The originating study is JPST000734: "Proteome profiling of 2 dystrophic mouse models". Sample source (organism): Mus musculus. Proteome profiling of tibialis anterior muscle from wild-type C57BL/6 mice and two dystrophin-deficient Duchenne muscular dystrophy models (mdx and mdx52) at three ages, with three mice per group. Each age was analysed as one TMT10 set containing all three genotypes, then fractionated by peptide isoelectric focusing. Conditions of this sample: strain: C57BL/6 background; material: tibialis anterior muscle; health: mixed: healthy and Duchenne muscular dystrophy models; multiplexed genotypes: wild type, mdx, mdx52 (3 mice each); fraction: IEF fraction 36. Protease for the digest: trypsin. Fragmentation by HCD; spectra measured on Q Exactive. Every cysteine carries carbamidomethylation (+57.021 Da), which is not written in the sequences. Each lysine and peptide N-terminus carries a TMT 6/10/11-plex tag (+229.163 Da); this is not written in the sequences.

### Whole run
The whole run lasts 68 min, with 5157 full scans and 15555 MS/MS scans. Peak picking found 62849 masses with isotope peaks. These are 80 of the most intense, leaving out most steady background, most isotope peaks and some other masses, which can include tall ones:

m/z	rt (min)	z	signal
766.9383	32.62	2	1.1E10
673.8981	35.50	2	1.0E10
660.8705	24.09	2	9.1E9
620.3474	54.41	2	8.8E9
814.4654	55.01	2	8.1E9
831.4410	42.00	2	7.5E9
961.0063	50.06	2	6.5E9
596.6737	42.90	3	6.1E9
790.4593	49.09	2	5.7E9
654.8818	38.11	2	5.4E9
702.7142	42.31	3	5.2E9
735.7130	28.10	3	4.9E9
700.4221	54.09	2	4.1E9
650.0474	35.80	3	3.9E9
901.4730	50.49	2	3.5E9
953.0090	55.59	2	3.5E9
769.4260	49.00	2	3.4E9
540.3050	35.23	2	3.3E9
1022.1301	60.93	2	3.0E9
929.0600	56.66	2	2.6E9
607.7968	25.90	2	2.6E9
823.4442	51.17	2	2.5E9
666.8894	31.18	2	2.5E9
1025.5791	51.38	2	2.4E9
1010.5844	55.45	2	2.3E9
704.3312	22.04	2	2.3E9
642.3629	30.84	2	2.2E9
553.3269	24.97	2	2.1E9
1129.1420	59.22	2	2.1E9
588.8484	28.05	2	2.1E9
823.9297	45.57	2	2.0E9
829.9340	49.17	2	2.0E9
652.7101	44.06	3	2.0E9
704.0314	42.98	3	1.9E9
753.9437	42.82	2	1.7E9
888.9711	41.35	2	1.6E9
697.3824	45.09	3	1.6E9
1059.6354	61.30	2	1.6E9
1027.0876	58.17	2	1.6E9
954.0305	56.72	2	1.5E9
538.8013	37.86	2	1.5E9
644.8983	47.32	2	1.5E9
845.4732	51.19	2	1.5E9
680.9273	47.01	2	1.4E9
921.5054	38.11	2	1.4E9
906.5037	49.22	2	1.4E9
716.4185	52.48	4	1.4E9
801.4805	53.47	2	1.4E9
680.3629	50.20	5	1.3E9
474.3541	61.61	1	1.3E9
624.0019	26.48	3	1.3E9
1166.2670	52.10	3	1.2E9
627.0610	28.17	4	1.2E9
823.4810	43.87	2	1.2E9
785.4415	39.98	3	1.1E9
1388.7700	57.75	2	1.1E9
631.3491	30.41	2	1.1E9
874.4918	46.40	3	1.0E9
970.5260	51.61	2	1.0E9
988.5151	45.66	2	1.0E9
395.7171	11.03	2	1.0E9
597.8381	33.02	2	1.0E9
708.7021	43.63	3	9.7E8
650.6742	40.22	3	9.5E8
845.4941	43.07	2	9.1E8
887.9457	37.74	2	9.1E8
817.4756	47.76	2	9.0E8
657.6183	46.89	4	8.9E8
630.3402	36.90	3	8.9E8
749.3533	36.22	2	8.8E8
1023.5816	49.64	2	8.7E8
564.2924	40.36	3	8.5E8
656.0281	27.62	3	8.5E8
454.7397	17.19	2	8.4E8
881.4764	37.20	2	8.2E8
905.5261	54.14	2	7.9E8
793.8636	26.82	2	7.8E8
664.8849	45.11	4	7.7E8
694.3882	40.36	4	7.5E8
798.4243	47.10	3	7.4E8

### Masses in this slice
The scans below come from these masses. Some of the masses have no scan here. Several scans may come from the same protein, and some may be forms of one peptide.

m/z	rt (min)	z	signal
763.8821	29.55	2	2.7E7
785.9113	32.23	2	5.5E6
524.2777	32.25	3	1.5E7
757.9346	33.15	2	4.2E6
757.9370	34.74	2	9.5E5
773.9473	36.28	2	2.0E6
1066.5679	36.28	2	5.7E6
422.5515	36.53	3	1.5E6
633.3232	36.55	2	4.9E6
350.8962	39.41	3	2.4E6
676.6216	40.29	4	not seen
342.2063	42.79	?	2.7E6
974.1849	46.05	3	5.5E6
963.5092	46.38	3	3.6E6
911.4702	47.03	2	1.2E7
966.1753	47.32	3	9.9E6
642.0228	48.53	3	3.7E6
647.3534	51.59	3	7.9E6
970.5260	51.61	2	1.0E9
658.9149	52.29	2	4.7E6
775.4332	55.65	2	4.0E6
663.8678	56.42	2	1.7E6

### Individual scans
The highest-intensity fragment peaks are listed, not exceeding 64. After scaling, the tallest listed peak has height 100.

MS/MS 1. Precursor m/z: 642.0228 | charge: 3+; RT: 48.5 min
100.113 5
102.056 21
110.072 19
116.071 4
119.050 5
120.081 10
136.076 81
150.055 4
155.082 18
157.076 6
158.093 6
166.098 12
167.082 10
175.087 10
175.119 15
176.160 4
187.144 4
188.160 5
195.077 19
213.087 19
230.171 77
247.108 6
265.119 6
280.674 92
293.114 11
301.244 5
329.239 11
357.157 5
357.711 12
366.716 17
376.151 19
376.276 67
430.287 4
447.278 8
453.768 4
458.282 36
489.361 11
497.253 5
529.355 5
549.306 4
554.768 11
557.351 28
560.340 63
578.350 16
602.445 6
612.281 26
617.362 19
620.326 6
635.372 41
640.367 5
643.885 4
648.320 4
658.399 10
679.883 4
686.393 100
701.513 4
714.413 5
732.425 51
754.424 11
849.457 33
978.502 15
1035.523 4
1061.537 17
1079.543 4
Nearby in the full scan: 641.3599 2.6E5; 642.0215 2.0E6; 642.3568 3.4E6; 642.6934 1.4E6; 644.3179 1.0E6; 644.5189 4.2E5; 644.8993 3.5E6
Assigned peaks:
m/z 376.276: y1
m/z 578.350: y2
m/z 635.372: y3
m/z 732.425: y4
m/z 366.716: y4 2+
m/z 329.239: b1
m/z 458.282: b2
m/z 557.351: b3
m/z 686.393: b4
m/z 849.457: b5
m/z 978.502: b6
m/z 1079.543: b7
m/z 560.340: y2-H2O
m/z 617.362: y3-H2O
m/z 714.413: y4-H2O
m/z 1061.537: b7-H2O
m/z 301.244: a1
m/z 430.287: a2
m/z 529.355: a3
m/z 658.399: a4
m/z 155.082: internal-PG
m/z 265.119: internal-EY-CO
m/z 293.114: internal-EY
m/z 357.157: internal-PGW(+15.99)
m/z 102.056: Imm-E
m/z 136.076: Imm-Y
m/z 230.171: intact tag
Candidates:
1. VEVEYETLPGW(+15.99)K | very likely
From: Adenylosuccinate synthetase isozyme 1 (Adss1, P28650)

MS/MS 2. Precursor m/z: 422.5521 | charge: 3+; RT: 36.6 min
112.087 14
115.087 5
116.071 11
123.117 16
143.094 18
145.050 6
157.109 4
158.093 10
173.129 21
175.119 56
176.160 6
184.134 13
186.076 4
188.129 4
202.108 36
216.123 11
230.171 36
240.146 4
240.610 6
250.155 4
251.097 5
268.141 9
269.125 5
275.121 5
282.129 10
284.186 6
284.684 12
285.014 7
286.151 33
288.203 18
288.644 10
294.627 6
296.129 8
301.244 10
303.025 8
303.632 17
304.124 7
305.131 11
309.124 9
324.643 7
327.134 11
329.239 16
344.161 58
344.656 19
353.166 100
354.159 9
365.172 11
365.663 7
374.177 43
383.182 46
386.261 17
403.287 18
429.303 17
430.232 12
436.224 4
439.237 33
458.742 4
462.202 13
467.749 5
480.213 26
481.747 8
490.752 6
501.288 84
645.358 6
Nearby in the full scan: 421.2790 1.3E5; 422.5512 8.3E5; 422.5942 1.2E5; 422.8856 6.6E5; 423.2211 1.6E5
Assigned peaks:
m/z 175.119: y1
m/z 383.182: y7 2+
m/z 329.239: b1
m/z 386.261: b2
m/z 501.288: b3
m/z 157.109: y1-H2O
m/z 158.093: y1-NH3
m/z 296.129: y5-H2O 2+
m/z 324.643: y6-H2O 2+
m/z 374.177: y7-H2O 2+
m/z 301.244: a1
m/z 112.087: Imm-R-NH3
m/z 230.171: intact tag
Candidates:
1. VGDVGPLGER with a calcium ion in place of two protons (+37.947 Da); the site is not settled | very likely
From: Collagen type V alpha 3 chain (Col5a3, Q9JLI2)

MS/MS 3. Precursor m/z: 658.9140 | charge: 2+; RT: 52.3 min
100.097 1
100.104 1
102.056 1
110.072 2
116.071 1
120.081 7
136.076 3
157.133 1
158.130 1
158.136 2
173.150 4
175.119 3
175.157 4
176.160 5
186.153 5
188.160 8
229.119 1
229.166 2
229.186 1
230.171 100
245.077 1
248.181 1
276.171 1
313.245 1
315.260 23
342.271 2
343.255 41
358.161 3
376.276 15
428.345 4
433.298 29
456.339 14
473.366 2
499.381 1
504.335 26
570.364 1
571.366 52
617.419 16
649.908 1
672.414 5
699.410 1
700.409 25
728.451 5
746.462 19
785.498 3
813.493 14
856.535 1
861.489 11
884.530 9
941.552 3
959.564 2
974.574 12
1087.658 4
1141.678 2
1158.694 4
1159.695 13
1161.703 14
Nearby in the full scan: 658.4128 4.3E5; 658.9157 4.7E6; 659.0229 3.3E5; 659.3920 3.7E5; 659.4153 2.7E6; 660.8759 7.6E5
Assigned peaks:
m/z 376.276: y1
m/z 433.298: y2
m/z 504.335: y3
m/z 617.419: y4
m/z 746.462: y5
m/z 861.489: y6
m/z 974.574: y7
m/z 343.255: b1
m/z 456.339: b2
m/z 571.366: b3
m/z 700.409: b4
m/z 813.493: b5
m/z 884.530: b6
m/z 941.552: b7
m/z 728.451: y5-H2O
m/z 315.260: a1
m/z 428.345: a2
m/z 672.414: a4
m/z 785.498: a5
m/z 856.535: a6
m/z 649.908: precursor-H2O 2+
m/z 229.119: internal-LD
m/z 245.077: internal-DE
m/z 358.161: internal-LDE
m/z 102.056: Imm-E
m/z 230.171: intact tag
Candidates:
1. LLDELAGK | near certain
From: Laminin subunit beta-1 (Lamb1, P02469)

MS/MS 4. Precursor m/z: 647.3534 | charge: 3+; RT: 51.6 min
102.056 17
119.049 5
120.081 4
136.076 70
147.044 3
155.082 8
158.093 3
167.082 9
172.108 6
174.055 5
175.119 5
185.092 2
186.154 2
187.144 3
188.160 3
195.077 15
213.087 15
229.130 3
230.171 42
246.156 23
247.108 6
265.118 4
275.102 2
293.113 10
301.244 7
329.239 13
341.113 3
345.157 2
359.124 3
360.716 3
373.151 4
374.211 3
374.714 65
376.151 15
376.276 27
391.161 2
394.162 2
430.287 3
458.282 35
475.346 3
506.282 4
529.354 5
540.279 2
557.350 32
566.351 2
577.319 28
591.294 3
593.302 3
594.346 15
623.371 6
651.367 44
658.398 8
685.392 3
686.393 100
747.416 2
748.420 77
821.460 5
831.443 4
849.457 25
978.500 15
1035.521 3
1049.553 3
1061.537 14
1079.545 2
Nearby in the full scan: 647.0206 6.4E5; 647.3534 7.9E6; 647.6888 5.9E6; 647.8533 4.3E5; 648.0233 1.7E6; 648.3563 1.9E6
Relative to scan 1, this peptide measures about 15.99 Da heavier. Shared peaks include scan 1's b1, b2, b3, b4, b5, b6, b7 and y1. Moved by the same mass, divided by the ion's charge: that scan's y2 to 594.346, y3 to 651.367, y4 to 748.420, y4 2+ to 374.714.
Assigned peaks:
m/z 376.276: y1
m/z 594.346: y2
m/z 651.367: y3
m/z 748.420: y4
m/z 374.714: y4 2+
m/z 329.239: b1
m/z 458.282: b2
m/z 557.350: b3
m/z 686.393: b4
m/z 849.457: b5
m/z 978.500: b6
m/z 1079.545: b7
m/z 577.319: y2-NH3
m/z 831.443: b5-H2O
m/z 1061.537: b7-H2O
m/z 301.244: a1
m/z 430.287: a2
m/z 529.354: a3
m/z 658.398: a4
m/z 821.460: a5
m/z 155.082: internal-PG
m/z 265.118: internal-EY-CO
m/z 275.102: internal-EY-H2O
m/z 293.113: internal-EY
m/z 373.151: internal-PGW(+31.99)
m/z 376.151: internal-YET-H2O
m/z 394.162: internal-YET
m/z 102.056: Imm-E
m/z 136.076: Imm-Y
m/z 230.171: intact tag
Candidates:
1. VEVEYETLPGW(+31.99)K | very likely
From: Adenylosuccinate synthetase isozyme 1 (Adss1, P28650)

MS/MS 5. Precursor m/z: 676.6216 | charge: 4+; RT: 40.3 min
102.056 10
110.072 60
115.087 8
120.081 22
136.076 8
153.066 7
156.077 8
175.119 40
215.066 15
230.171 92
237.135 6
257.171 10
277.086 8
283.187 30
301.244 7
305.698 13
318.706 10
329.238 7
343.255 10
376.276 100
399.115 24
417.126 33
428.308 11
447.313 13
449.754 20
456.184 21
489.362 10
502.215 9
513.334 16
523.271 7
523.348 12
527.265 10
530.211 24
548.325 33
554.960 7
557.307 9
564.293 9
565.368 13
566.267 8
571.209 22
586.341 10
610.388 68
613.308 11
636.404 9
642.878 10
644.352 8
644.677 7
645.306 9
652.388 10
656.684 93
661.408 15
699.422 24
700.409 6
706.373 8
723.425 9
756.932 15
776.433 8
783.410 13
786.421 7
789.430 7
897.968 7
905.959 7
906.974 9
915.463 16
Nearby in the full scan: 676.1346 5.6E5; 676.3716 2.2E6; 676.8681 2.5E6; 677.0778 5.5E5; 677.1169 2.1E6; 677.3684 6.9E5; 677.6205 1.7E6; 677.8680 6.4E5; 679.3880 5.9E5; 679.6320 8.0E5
Assigned peaks: -
Candidates: no reliable match

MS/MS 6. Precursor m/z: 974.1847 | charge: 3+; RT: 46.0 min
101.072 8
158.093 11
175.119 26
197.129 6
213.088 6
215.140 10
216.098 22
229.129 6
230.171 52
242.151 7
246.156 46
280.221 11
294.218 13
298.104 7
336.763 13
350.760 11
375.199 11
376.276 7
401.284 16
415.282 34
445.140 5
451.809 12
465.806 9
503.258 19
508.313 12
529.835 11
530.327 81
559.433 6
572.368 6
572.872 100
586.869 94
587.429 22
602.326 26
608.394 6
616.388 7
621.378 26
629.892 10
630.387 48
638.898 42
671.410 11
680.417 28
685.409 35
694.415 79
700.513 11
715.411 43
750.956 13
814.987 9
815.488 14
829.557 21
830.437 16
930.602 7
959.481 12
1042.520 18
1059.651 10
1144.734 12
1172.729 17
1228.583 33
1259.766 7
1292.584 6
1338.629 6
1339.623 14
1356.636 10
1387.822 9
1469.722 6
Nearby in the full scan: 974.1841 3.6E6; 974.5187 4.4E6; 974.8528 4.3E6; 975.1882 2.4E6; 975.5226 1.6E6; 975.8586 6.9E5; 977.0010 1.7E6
Assigned peaks: -
Candidates: unassigned

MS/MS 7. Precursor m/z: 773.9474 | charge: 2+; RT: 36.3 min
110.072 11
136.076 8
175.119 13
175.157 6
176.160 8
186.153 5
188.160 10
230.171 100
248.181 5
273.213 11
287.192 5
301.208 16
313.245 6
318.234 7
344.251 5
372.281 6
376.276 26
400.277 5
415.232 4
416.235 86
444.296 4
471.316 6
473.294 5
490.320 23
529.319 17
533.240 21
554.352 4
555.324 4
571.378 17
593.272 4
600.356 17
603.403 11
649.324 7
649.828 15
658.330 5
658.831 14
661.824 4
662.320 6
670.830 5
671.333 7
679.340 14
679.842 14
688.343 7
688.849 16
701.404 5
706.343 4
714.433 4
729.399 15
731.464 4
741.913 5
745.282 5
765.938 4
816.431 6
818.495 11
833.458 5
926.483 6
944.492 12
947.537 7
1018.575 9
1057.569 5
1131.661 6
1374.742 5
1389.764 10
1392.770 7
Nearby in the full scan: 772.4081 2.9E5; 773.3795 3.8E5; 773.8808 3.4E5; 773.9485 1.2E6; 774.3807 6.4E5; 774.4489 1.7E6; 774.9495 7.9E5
Assigned peaks: -
Candidates: unidentified

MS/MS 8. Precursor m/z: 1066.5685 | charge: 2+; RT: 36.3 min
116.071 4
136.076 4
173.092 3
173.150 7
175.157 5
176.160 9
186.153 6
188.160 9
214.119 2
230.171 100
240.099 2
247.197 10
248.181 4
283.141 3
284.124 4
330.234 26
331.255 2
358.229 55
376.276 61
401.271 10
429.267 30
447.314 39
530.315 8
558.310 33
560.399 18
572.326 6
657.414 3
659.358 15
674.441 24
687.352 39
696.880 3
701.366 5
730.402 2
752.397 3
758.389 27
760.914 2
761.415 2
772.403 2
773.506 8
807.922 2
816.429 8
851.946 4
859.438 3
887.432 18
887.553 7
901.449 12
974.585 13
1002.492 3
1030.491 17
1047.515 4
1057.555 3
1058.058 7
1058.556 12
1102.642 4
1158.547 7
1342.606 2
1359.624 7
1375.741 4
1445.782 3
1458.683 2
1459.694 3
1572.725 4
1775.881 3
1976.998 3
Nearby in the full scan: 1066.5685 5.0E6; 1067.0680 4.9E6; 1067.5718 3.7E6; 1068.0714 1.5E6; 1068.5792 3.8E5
Assigned peaks:
m/z 376.276: y1
m/z 447.314: y2
m/z 560.399: y3
m/z 674.441: y4
m/z 773.506: y5
m/z 887.553: y6
m/z 974.585: y7
m/z 1102.642: y8
m/z 1445.782: y11
m/z 358.229: b1
m/z 429.267: b2
m/z 558.310: b3
m/z 687.352: b4
m/z 758.389: b5
m/z 887.432: b6
m/z 1030.491: b7
m/z 1158.547: b8
m/z 1359.624: b10
m/z 1458.683: b11
m/z 1572.725: b12
m/z 657.414: y4-NH3
m/z 1342.606: b10-NH3
m/z 330.234: a1
m/z 401.271: a2
m/z 530.315: a3
m/z 659.358: a4
m/z 859.438: a6
m/z 1002.492: a7
m/z 1057.555: precursor-H2O 2+
m/z 1058.058: precursor-NH3 2+
m/z 214.119: internal-NV
m/z 230.171: intact tag
m/z 1058.556: precursor-NH3 2+ 13C
m/z 1459.694: b11 13C
Candidates:
1. QAEEAEE(+14.02)QSNVNLAK | toss-up
2. QAEEAE(+14.02)EQSNVNLAK | toss-up
Same sequence; the site is what is uncertain.
From: Myosin-4 (Myh4, Q5SX39) (or a close relative)

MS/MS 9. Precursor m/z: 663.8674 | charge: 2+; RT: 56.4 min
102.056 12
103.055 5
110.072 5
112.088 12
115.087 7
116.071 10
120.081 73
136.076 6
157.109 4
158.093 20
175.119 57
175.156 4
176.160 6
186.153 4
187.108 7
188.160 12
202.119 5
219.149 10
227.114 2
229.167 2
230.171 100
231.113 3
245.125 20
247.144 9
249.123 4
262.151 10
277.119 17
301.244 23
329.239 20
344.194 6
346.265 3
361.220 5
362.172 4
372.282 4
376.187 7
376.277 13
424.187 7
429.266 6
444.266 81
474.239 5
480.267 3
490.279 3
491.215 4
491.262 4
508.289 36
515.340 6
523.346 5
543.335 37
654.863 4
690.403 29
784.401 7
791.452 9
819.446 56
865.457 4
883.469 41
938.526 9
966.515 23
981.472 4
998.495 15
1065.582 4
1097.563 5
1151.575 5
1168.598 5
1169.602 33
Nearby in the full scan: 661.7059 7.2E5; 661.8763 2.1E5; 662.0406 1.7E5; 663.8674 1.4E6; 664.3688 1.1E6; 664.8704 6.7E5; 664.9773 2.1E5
Assigned peaks:
m/z 175.119: y1
m/z 262.151: y2
m/z 361.220: y3
m/z 508.289: y4
m/z 784.401: y6
m/z 883.469: y7
m/z 998.495: y8
m/z 329.239: b1
m/z 444.266: b2
m/z 543.335: b3
m/z 690.403: b4
m/z 819.446: b5
m/z 966.515: b6
m/z 1065.582: b7
m/z 157.109: y1-H2O
m/z 158.093: y1-NH3
m/z 245.125: y2-NH3
m/z 344.194: y3-NH3
m/z 490.279: y4-H2O
m/z 491.262: y4-NH3
m/z 865.457: y7-H2O
m/z 981.472: y8-NH3
m/z 301.244: a1
m/z 515.340: a3
m/z 791.452: a5
m/z 938.526: a6
m/z 654.863: precursor-H2O 2+
m/z 187.108: internal-VS
m/z 219.149: internal-VF-CO
m/z 247.144: internal-VF
m/z 249.123: internal-FE-CO
m/z 277.119: internal-FE
m/z 362.172: internal-DVF
m/z 376.187: internal-VFE
m/z 424.187: internal-FEF
m/z 491.215: internal-DVFE
m/z 102.056: Imm-E
m/z 112.088: Imm-R-NH3
m/z 120.081: Imm-F
m/z 230.171: intact tag
Candidates:
1. VDVFEFVSR | near certain
From: Receptor-type tyrosine-protein phosphatase epsilon (Ptpre, P49446)

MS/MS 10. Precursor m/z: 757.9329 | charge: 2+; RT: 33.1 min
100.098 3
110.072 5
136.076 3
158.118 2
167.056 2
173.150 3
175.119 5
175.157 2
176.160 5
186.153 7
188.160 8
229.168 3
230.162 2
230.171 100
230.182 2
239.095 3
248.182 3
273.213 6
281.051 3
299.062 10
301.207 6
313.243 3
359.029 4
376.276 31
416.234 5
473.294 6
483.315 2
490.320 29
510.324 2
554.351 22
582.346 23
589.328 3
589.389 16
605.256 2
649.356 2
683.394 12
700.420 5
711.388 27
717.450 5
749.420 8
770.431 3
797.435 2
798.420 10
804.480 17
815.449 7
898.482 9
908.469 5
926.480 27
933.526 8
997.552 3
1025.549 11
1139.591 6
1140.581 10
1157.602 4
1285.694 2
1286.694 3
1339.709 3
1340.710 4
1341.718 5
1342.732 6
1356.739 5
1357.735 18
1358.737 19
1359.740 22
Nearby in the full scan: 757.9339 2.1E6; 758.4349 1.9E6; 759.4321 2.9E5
Assigned peaks: -
Candidates: unassigned

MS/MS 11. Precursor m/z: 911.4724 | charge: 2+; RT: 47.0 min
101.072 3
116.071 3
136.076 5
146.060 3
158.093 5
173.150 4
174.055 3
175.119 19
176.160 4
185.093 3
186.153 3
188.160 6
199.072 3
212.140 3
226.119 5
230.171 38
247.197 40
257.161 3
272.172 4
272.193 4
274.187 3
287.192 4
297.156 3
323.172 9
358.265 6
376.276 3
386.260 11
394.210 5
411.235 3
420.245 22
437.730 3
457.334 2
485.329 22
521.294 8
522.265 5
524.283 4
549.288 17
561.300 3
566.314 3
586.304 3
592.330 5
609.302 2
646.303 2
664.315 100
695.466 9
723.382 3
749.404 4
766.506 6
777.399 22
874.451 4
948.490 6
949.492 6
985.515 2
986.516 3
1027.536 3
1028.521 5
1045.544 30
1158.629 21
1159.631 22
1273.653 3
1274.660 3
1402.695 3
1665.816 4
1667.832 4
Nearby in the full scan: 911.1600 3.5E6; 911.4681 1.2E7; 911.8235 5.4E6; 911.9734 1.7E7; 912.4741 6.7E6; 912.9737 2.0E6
Assigned peaks:
m/z 175.119: y1
m/z 274.187: y2
m/z 524.283: y4
m/z 723.382: y6
m/z 948.490: y8
m/z 1045.544: y9
m/z 1158.629: y10
m/z 1273.653: y11
m/z 1402.695: y12
m/z 420.245: b1
m/z 549.288: b2
m/z 664.315: b3
m/z 777.399: b4
m/z 874.451: b5
m/z 158.093: y1-NH3
m/z 257.161: y2-NH3
m/z 1027.536: y9-H2O
m/z 1028.521: y9-NH3
m/z 646.303: b3-H2O
m/z 521.294: a2
m/z 749.404: a4
m/z 226.119: internal-PQ
m/z 297.156: internal-PQA
m/z 323.172: internal-PPQ
m/z 394.210: internal-PPQA
m/z 522.265: internal-PPQAQ
m/z 609.302: internal-PPQAQS
m/z 101.072: Imm-Q
m/z 136.076: Imm-Y
m/z 230.171: intact tag
m/z 949.492: y8 13C
m/z 1159.631: y10 13C
m/z 1274.660: y11 13C
Candidates:
1. W(+3.99)EDLPPQAQSYVR | very likely
From: Adenylosuccinate synthetase isozyme 1 (Adss1, P28650)

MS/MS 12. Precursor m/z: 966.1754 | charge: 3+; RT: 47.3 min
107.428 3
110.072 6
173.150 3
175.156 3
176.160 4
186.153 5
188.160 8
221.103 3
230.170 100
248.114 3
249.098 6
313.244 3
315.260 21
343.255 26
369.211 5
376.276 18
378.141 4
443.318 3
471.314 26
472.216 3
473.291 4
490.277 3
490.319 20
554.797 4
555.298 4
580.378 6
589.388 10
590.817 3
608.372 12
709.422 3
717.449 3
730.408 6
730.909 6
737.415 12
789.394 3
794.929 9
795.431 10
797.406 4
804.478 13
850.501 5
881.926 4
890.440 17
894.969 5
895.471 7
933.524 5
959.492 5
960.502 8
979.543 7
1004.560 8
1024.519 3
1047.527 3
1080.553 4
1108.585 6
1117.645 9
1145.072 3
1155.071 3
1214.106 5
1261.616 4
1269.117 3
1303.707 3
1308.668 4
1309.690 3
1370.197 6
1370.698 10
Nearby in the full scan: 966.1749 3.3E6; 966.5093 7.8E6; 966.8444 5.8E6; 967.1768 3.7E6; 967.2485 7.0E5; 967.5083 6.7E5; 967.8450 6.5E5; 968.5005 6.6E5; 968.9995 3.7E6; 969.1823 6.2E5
Assigned peaks:
m/z 376.276: y1
m/z 490.319: y2
m/z 589.388: y3
m/z 717.449: y4
m/z 804.478: y5
m/z 933.524: y6
m/z 1004.560: y7
m/z 1117.645: y8
m/z 1303.707: y10
m/z 730.408: y11 2+
m/z 794.929: y12 2+
m/z 894.969: y14 2+
m/z 959.492: y15 2+
m/z 1080.553: y17 2+
m/z 1145.072: y18 2+
m/z 343.255: b1
m/z 471.314: b2
m/z 608.372: b3
m/z 737.415: b4
m/z 369.211: b4 2+
m/z 850.501: b5
m/z 979.543: b6
m/z 490.277: b6 2+
m/z 1108.585: b7
m/z 554.797: b7 2+
m/z 1308.668: b9
m/z 797.406: b11 2+
m/z 890.440: b13 2+
m/z 473.291: y2-NH3
m/z 1269.117: y20-NH3 2+
m/z 881.926: b13-NH3 2+
m/z 315.260: a1
m/z 443.318: a2
m/z 580.378: a3
m/z 709.422: a4
m/z 960.502: precursor-NH3 3+
m/z 472.216: internal-ERAD
m/z 110.072: Imm-H
m/z 230.170: intact tag
m/z 555.298: b7 2+ 13C
m/z 730.909: y11 2+ 13C
m/z 795.431: y12 2+ 13C
m/z 895.471: y14 2+ 13C
Candidates:
1. IQHELEEAEERADIAESQVNK | toss-up
2. LQHELEEAEERADIAESQVNK | toss-up
The sequence fits with Ile and with Leu.
From: Myosin-4 (Myh4, Q5SX39) (or a close relative)

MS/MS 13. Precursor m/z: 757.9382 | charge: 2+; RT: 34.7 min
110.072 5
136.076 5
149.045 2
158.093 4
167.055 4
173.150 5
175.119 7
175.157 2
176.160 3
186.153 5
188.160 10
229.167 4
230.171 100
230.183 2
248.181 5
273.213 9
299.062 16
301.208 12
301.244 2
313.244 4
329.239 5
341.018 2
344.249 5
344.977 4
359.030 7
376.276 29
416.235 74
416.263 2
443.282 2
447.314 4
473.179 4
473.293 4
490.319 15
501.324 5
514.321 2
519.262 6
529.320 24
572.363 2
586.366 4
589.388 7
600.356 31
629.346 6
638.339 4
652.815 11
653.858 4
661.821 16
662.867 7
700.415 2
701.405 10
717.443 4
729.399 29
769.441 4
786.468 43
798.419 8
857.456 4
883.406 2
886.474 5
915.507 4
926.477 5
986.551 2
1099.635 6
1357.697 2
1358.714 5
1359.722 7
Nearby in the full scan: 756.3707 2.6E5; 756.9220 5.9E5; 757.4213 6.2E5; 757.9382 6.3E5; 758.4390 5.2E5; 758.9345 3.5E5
Assigned peaks:
m/z 376.276: y1
m/z 490.319: y2
m/z 589.388: y3
m/z 717.443: y4
m/z 786.468: y5
m/z 915.507: y6
m/z 986.551: y7
m/z 1099.635: y8
m/z 301.208: b1
m/z 416.235: b2
m/z 529.320: b3
m/z 600.356: b4
m/z 729.399: b5
m/z 798.419: b6
m/z 926.477: b7
m/z 473.293: y2-NH3
m/z 572.363: y3-NH3
m/z 700.415: y4-NH3
m/z 769.441: y5-NH3
m/z 273.213: a1
m/z 501.324: a3
m/z 701.405: a5
m/z 230.171: intact tag
Candidates:
1. ADIAES(-18.01)QVNK | very likely
From: Myosin-4 (Myh4, Q5SX39) (or a close relative)

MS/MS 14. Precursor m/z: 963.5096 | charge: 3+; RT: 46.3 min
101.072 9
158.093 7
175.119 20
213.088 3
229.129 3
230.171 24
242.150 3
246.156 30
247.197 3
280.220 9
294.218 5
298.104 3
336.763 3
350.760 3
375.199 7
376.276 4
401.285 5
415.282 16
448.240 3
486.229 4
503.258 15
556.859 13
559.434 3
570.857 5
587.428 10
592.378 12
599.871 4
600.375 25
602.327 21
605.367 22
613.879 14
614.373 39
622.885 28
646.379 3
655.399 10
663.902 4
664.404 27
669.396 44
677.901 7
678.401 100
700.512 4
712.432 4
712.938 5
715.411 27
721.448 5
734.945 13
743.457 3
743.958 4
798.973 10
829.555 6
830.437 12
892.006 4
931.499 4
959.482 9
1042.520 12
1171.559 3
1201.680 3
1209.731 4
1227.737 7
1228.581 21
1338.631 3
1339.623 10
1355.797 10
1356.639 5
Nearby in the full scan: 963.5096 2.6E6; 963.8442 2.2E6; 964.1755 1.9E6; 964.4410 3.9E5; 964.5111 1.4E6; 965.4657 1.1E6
Assigned peaks:
m/z 175.119: y1
m/z 246.156: y2
m/z 375.199: y3
m/z 503.258: y4
m/z 602.327: y5
m/z 715.411: y6
m/z 830.437: y7
m/z 959.482: y8
m/z 587.428: b1
m/z 294.218: b1 2+
m/z 700.512: b2
m/z 350.760: b2 2+
m/z 829.555: b3
m/z 415.282: b3 2+
m/z 570.857: b6 2+
m/z 1227.737: b7
m/z 614.373: b7 2+
m/z 1355.797: b8
m/z 678.401: b8 2+
m/z 734.945: b9 2+
m/z 798.973: b10 2+
m/z 892.006: b12 2+
m/z 158.093: y1-NH3
m/z 229.129: y2-NH3
m/z 486.229: y4-NH3
m/z 1042.520: y9-CH4SO
m/z 1171.559: y10-CH4SO
m/z 1228.581: y11-CH4SO
m/z 1356.639: y12-CH4SO
m/z 1209.731: b7-H2O
m/z 605.367: b7-H2O 2+
m/z 669.396: b8-H2O 2+
m/z 559.434: a1
m/z 242.150: internal-QI
m/z 101.072: Imm-Q
m/z 230.171: intact tag
Candidates:
1. KLETD(-18.01)ISQIQGEM(+15.99)EDIVQEAR | likely
2. KLET(-18.01)DISQIQGEM(+15.99)EDIVQEAR | long shot
Same sequence; the site is what is uncertain.
From: Myosin-4 (Myh4, Q5SX39) (or a close relative)

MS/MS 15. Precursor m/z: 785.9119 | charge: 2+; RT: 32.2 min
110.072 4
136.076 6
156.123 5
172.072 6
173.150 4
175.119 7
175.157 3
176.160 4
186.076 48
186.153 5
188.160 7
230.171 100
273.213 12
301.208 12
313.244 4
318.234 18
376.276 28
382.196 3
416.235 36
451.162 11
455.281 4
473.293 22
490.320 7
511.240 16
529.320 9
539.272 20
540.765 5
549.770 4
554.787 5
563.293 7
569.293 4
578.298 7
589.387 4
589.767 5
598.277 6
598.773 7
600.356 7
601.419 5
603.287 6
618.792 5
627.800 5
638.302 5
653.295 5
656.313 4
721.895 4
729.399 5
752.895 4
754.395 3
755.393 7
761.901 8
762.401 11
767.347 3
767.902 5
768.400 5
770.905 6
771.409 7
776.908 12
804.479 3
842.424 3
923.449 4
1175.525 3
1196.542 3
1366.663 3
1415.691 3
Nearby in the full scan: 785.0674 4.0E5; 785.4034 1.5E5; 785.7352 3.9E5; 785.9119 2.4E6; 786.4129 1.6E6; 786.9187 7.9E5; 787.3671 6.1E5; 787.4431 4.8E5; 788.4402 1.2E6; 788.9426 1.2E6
Against scan 13, the neutral mass is about 55.95 Da heavier. The peaks in common include scan 13's b1, b2, b3, b4, y1, y2 and y3.
Assigned peaks:
m/z 376.276: y1
m/z 490.320: y2
m/z 589.387: y3
m/z 804.479: y5
m/z 578.298: y8 2+
m/z 301.208: b1
m/z 416.235: b2
m/z 529.320: b3
m/z 600.356: b4
m/z 767.347: b5
m/z 473.293: y2-NH3
m/z 569.293: y8-H2O 2+
m/z 273.213: a1
m/z 776.908: precursor-H2O 2+
m/z 230.171: intact tag
Candidates:
1. ADIAESQVNK and a calcium ion in place of two protons (+37.947 Da), position not fixed by the fragments | very likely
From: Myosin-4 (Myh4, Q5SX39) (or a close relative)

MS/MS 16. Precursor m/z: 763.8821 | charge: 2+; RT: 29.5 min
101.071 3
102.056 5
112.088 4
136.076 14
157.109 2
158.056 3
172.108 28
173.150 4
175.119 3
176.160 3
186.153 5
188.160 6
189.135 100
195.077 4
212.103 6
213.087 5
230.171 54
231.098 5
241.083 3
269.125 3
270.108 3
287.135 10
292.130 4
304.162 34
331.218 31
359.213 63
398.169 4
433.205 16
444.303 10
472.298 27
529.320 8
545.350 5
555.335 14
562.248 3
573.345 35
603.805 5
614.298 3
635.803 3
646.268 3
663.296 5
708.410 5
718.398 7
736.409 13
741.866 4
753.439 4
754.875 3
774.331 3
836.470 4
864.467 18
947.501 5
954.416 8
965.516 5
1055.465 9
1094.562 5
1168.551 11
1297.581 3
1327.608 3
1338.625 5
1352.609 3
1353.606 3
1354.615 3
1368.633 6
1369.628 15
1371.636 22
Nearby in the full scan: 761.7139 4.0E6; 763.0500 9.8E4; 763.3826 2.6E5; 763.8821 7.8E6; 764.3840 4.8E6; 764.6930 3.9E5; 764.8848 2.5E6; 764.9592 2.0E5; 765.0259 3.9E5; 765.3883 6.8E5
Assigned peaks:
m/z 189.135: y1
m/z 304.162: y2
m/z 433.205: y3
m/z 562.248: y4
m/z 663.296: y5
m/z 954.416: y7
m/z 1055.465: y8
m/z 1168.551: y9
m/z 359.213: b1
m/z 472.298: b2
m/z 573.345: b3
m/z 736.409: b4
m/z 864.467: b5
m/z 965.516: b6
m/z 1094.562: b7
m/z 1338.625: b9
m/z 172.108: y1-NH3
m/z 287.135: y2-NH3
m/z 646.268: y5-NH3
m/z 774.331: y6-NH3
m/z 555.335: b3-H2O
m/z 718.398: b4-H2O
m/z 947.501: b6-H2O
m/z 331.218: a1
m/z 444.303: a2
m/z 545.350: a3
m/z 708.410: a4
m/z 836.470: a5
m/z 754.875: precursor-H2O 2+
m/z 213.087: internal-TE-H2O
m/z 231.098: internal-TE
m/z 292.130: internal-YQ
m/z 101.071: Imm-Q
m/z 102.056: Imm-E
m/z 136.076: Imm-Y
m/z 230.171: intact tag
Candidates:
1. ELTYQTEEDR(+14.02) | very likely
From: Myosin-4 (Myh4, Q5SX39) (or a close relative)

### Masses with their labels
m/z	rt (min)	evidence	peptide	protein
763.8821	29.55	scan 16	ELTYQTEEDR(+14.02)	Myh4 (or a close relative)
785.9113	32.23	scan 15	ADIAESQVNK with a calcium ion in place of two protons (+37.947 Da); the site is not settled	Myh4 (or a close relative)
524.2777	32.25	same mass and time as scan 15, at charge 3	ADIAESQVNK with a calcium ion in place of two protons (+37.947 Da); the site is not settled	Myh4 (or a close relative)
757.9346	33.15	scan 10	no label	-
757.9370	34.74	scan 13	ADIAES(-18.01)QVNK	Myh4 (or a close relative)
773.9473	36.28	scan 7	no label	-
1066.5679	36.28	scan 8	QAEEAEE(+14.02)QSNVNLAK (site uncertain)	Myh4 (or a close relative)
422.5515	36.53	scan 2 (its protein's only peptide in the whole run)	VGDVGPLGER with a calcium ion in place of two protons (+37.947 Da) (unlocalised)	Col5a3 (rests on one peptide)
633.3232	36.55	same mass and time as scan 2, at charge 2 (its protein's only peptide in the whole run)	VGDVGPLGER with a calcium ion in place of two protons (+37.947 Da) (unlocalised)	Col5a3 (rests on one peptide)
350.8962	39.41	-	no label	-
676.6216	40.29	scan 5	no label	-
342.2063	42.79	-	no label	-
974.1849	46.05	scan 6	no label	-
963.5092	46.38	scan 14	KLETD(-18.01)ISQIQGEM(+15.99)EDIVQEAR (site uncertain)	Myh4 (or a close relative)
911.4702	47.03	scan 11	W(+3.99)EDLPPQAQSYVR	Adss1
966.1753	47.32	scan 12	IQHELEEAEERADIAESQVNK (I or L uncertain)	Myh4 (or a close relative)
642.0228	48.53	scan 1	VEVEYETLPGW(+15.99)K	Adss1
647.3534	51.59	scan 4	VEVEYETLPGW(+31.99)K	Adss1
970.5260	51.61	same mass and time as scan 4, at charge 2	VEVEYETLPGW(+31.99)K	Adss1
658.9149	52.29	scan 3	LLDELAGK	Lamb1
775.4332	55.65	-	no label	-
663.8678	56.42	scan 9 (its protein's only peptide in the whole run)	VDVFEFVSR	Ptpre (rests on one peptide)

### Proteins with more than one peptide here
- Scans 1, 4 and 11: 2 peptides of Adenylosuccinate synthetase isozyme 1 (Adss1, P28650). These scans cover residues 399-410 and 419-431 of its 457 residues.
- Scans 8, 12, 13, 14, 15 and 16: 5 peptides of Myosin-4 (Myh4, Q5SX39). These scans cover residues 1733-1753, 1853-1862, 1885-1899 and 1903-1923 of its 1939 residues. Each could also come from a close relative.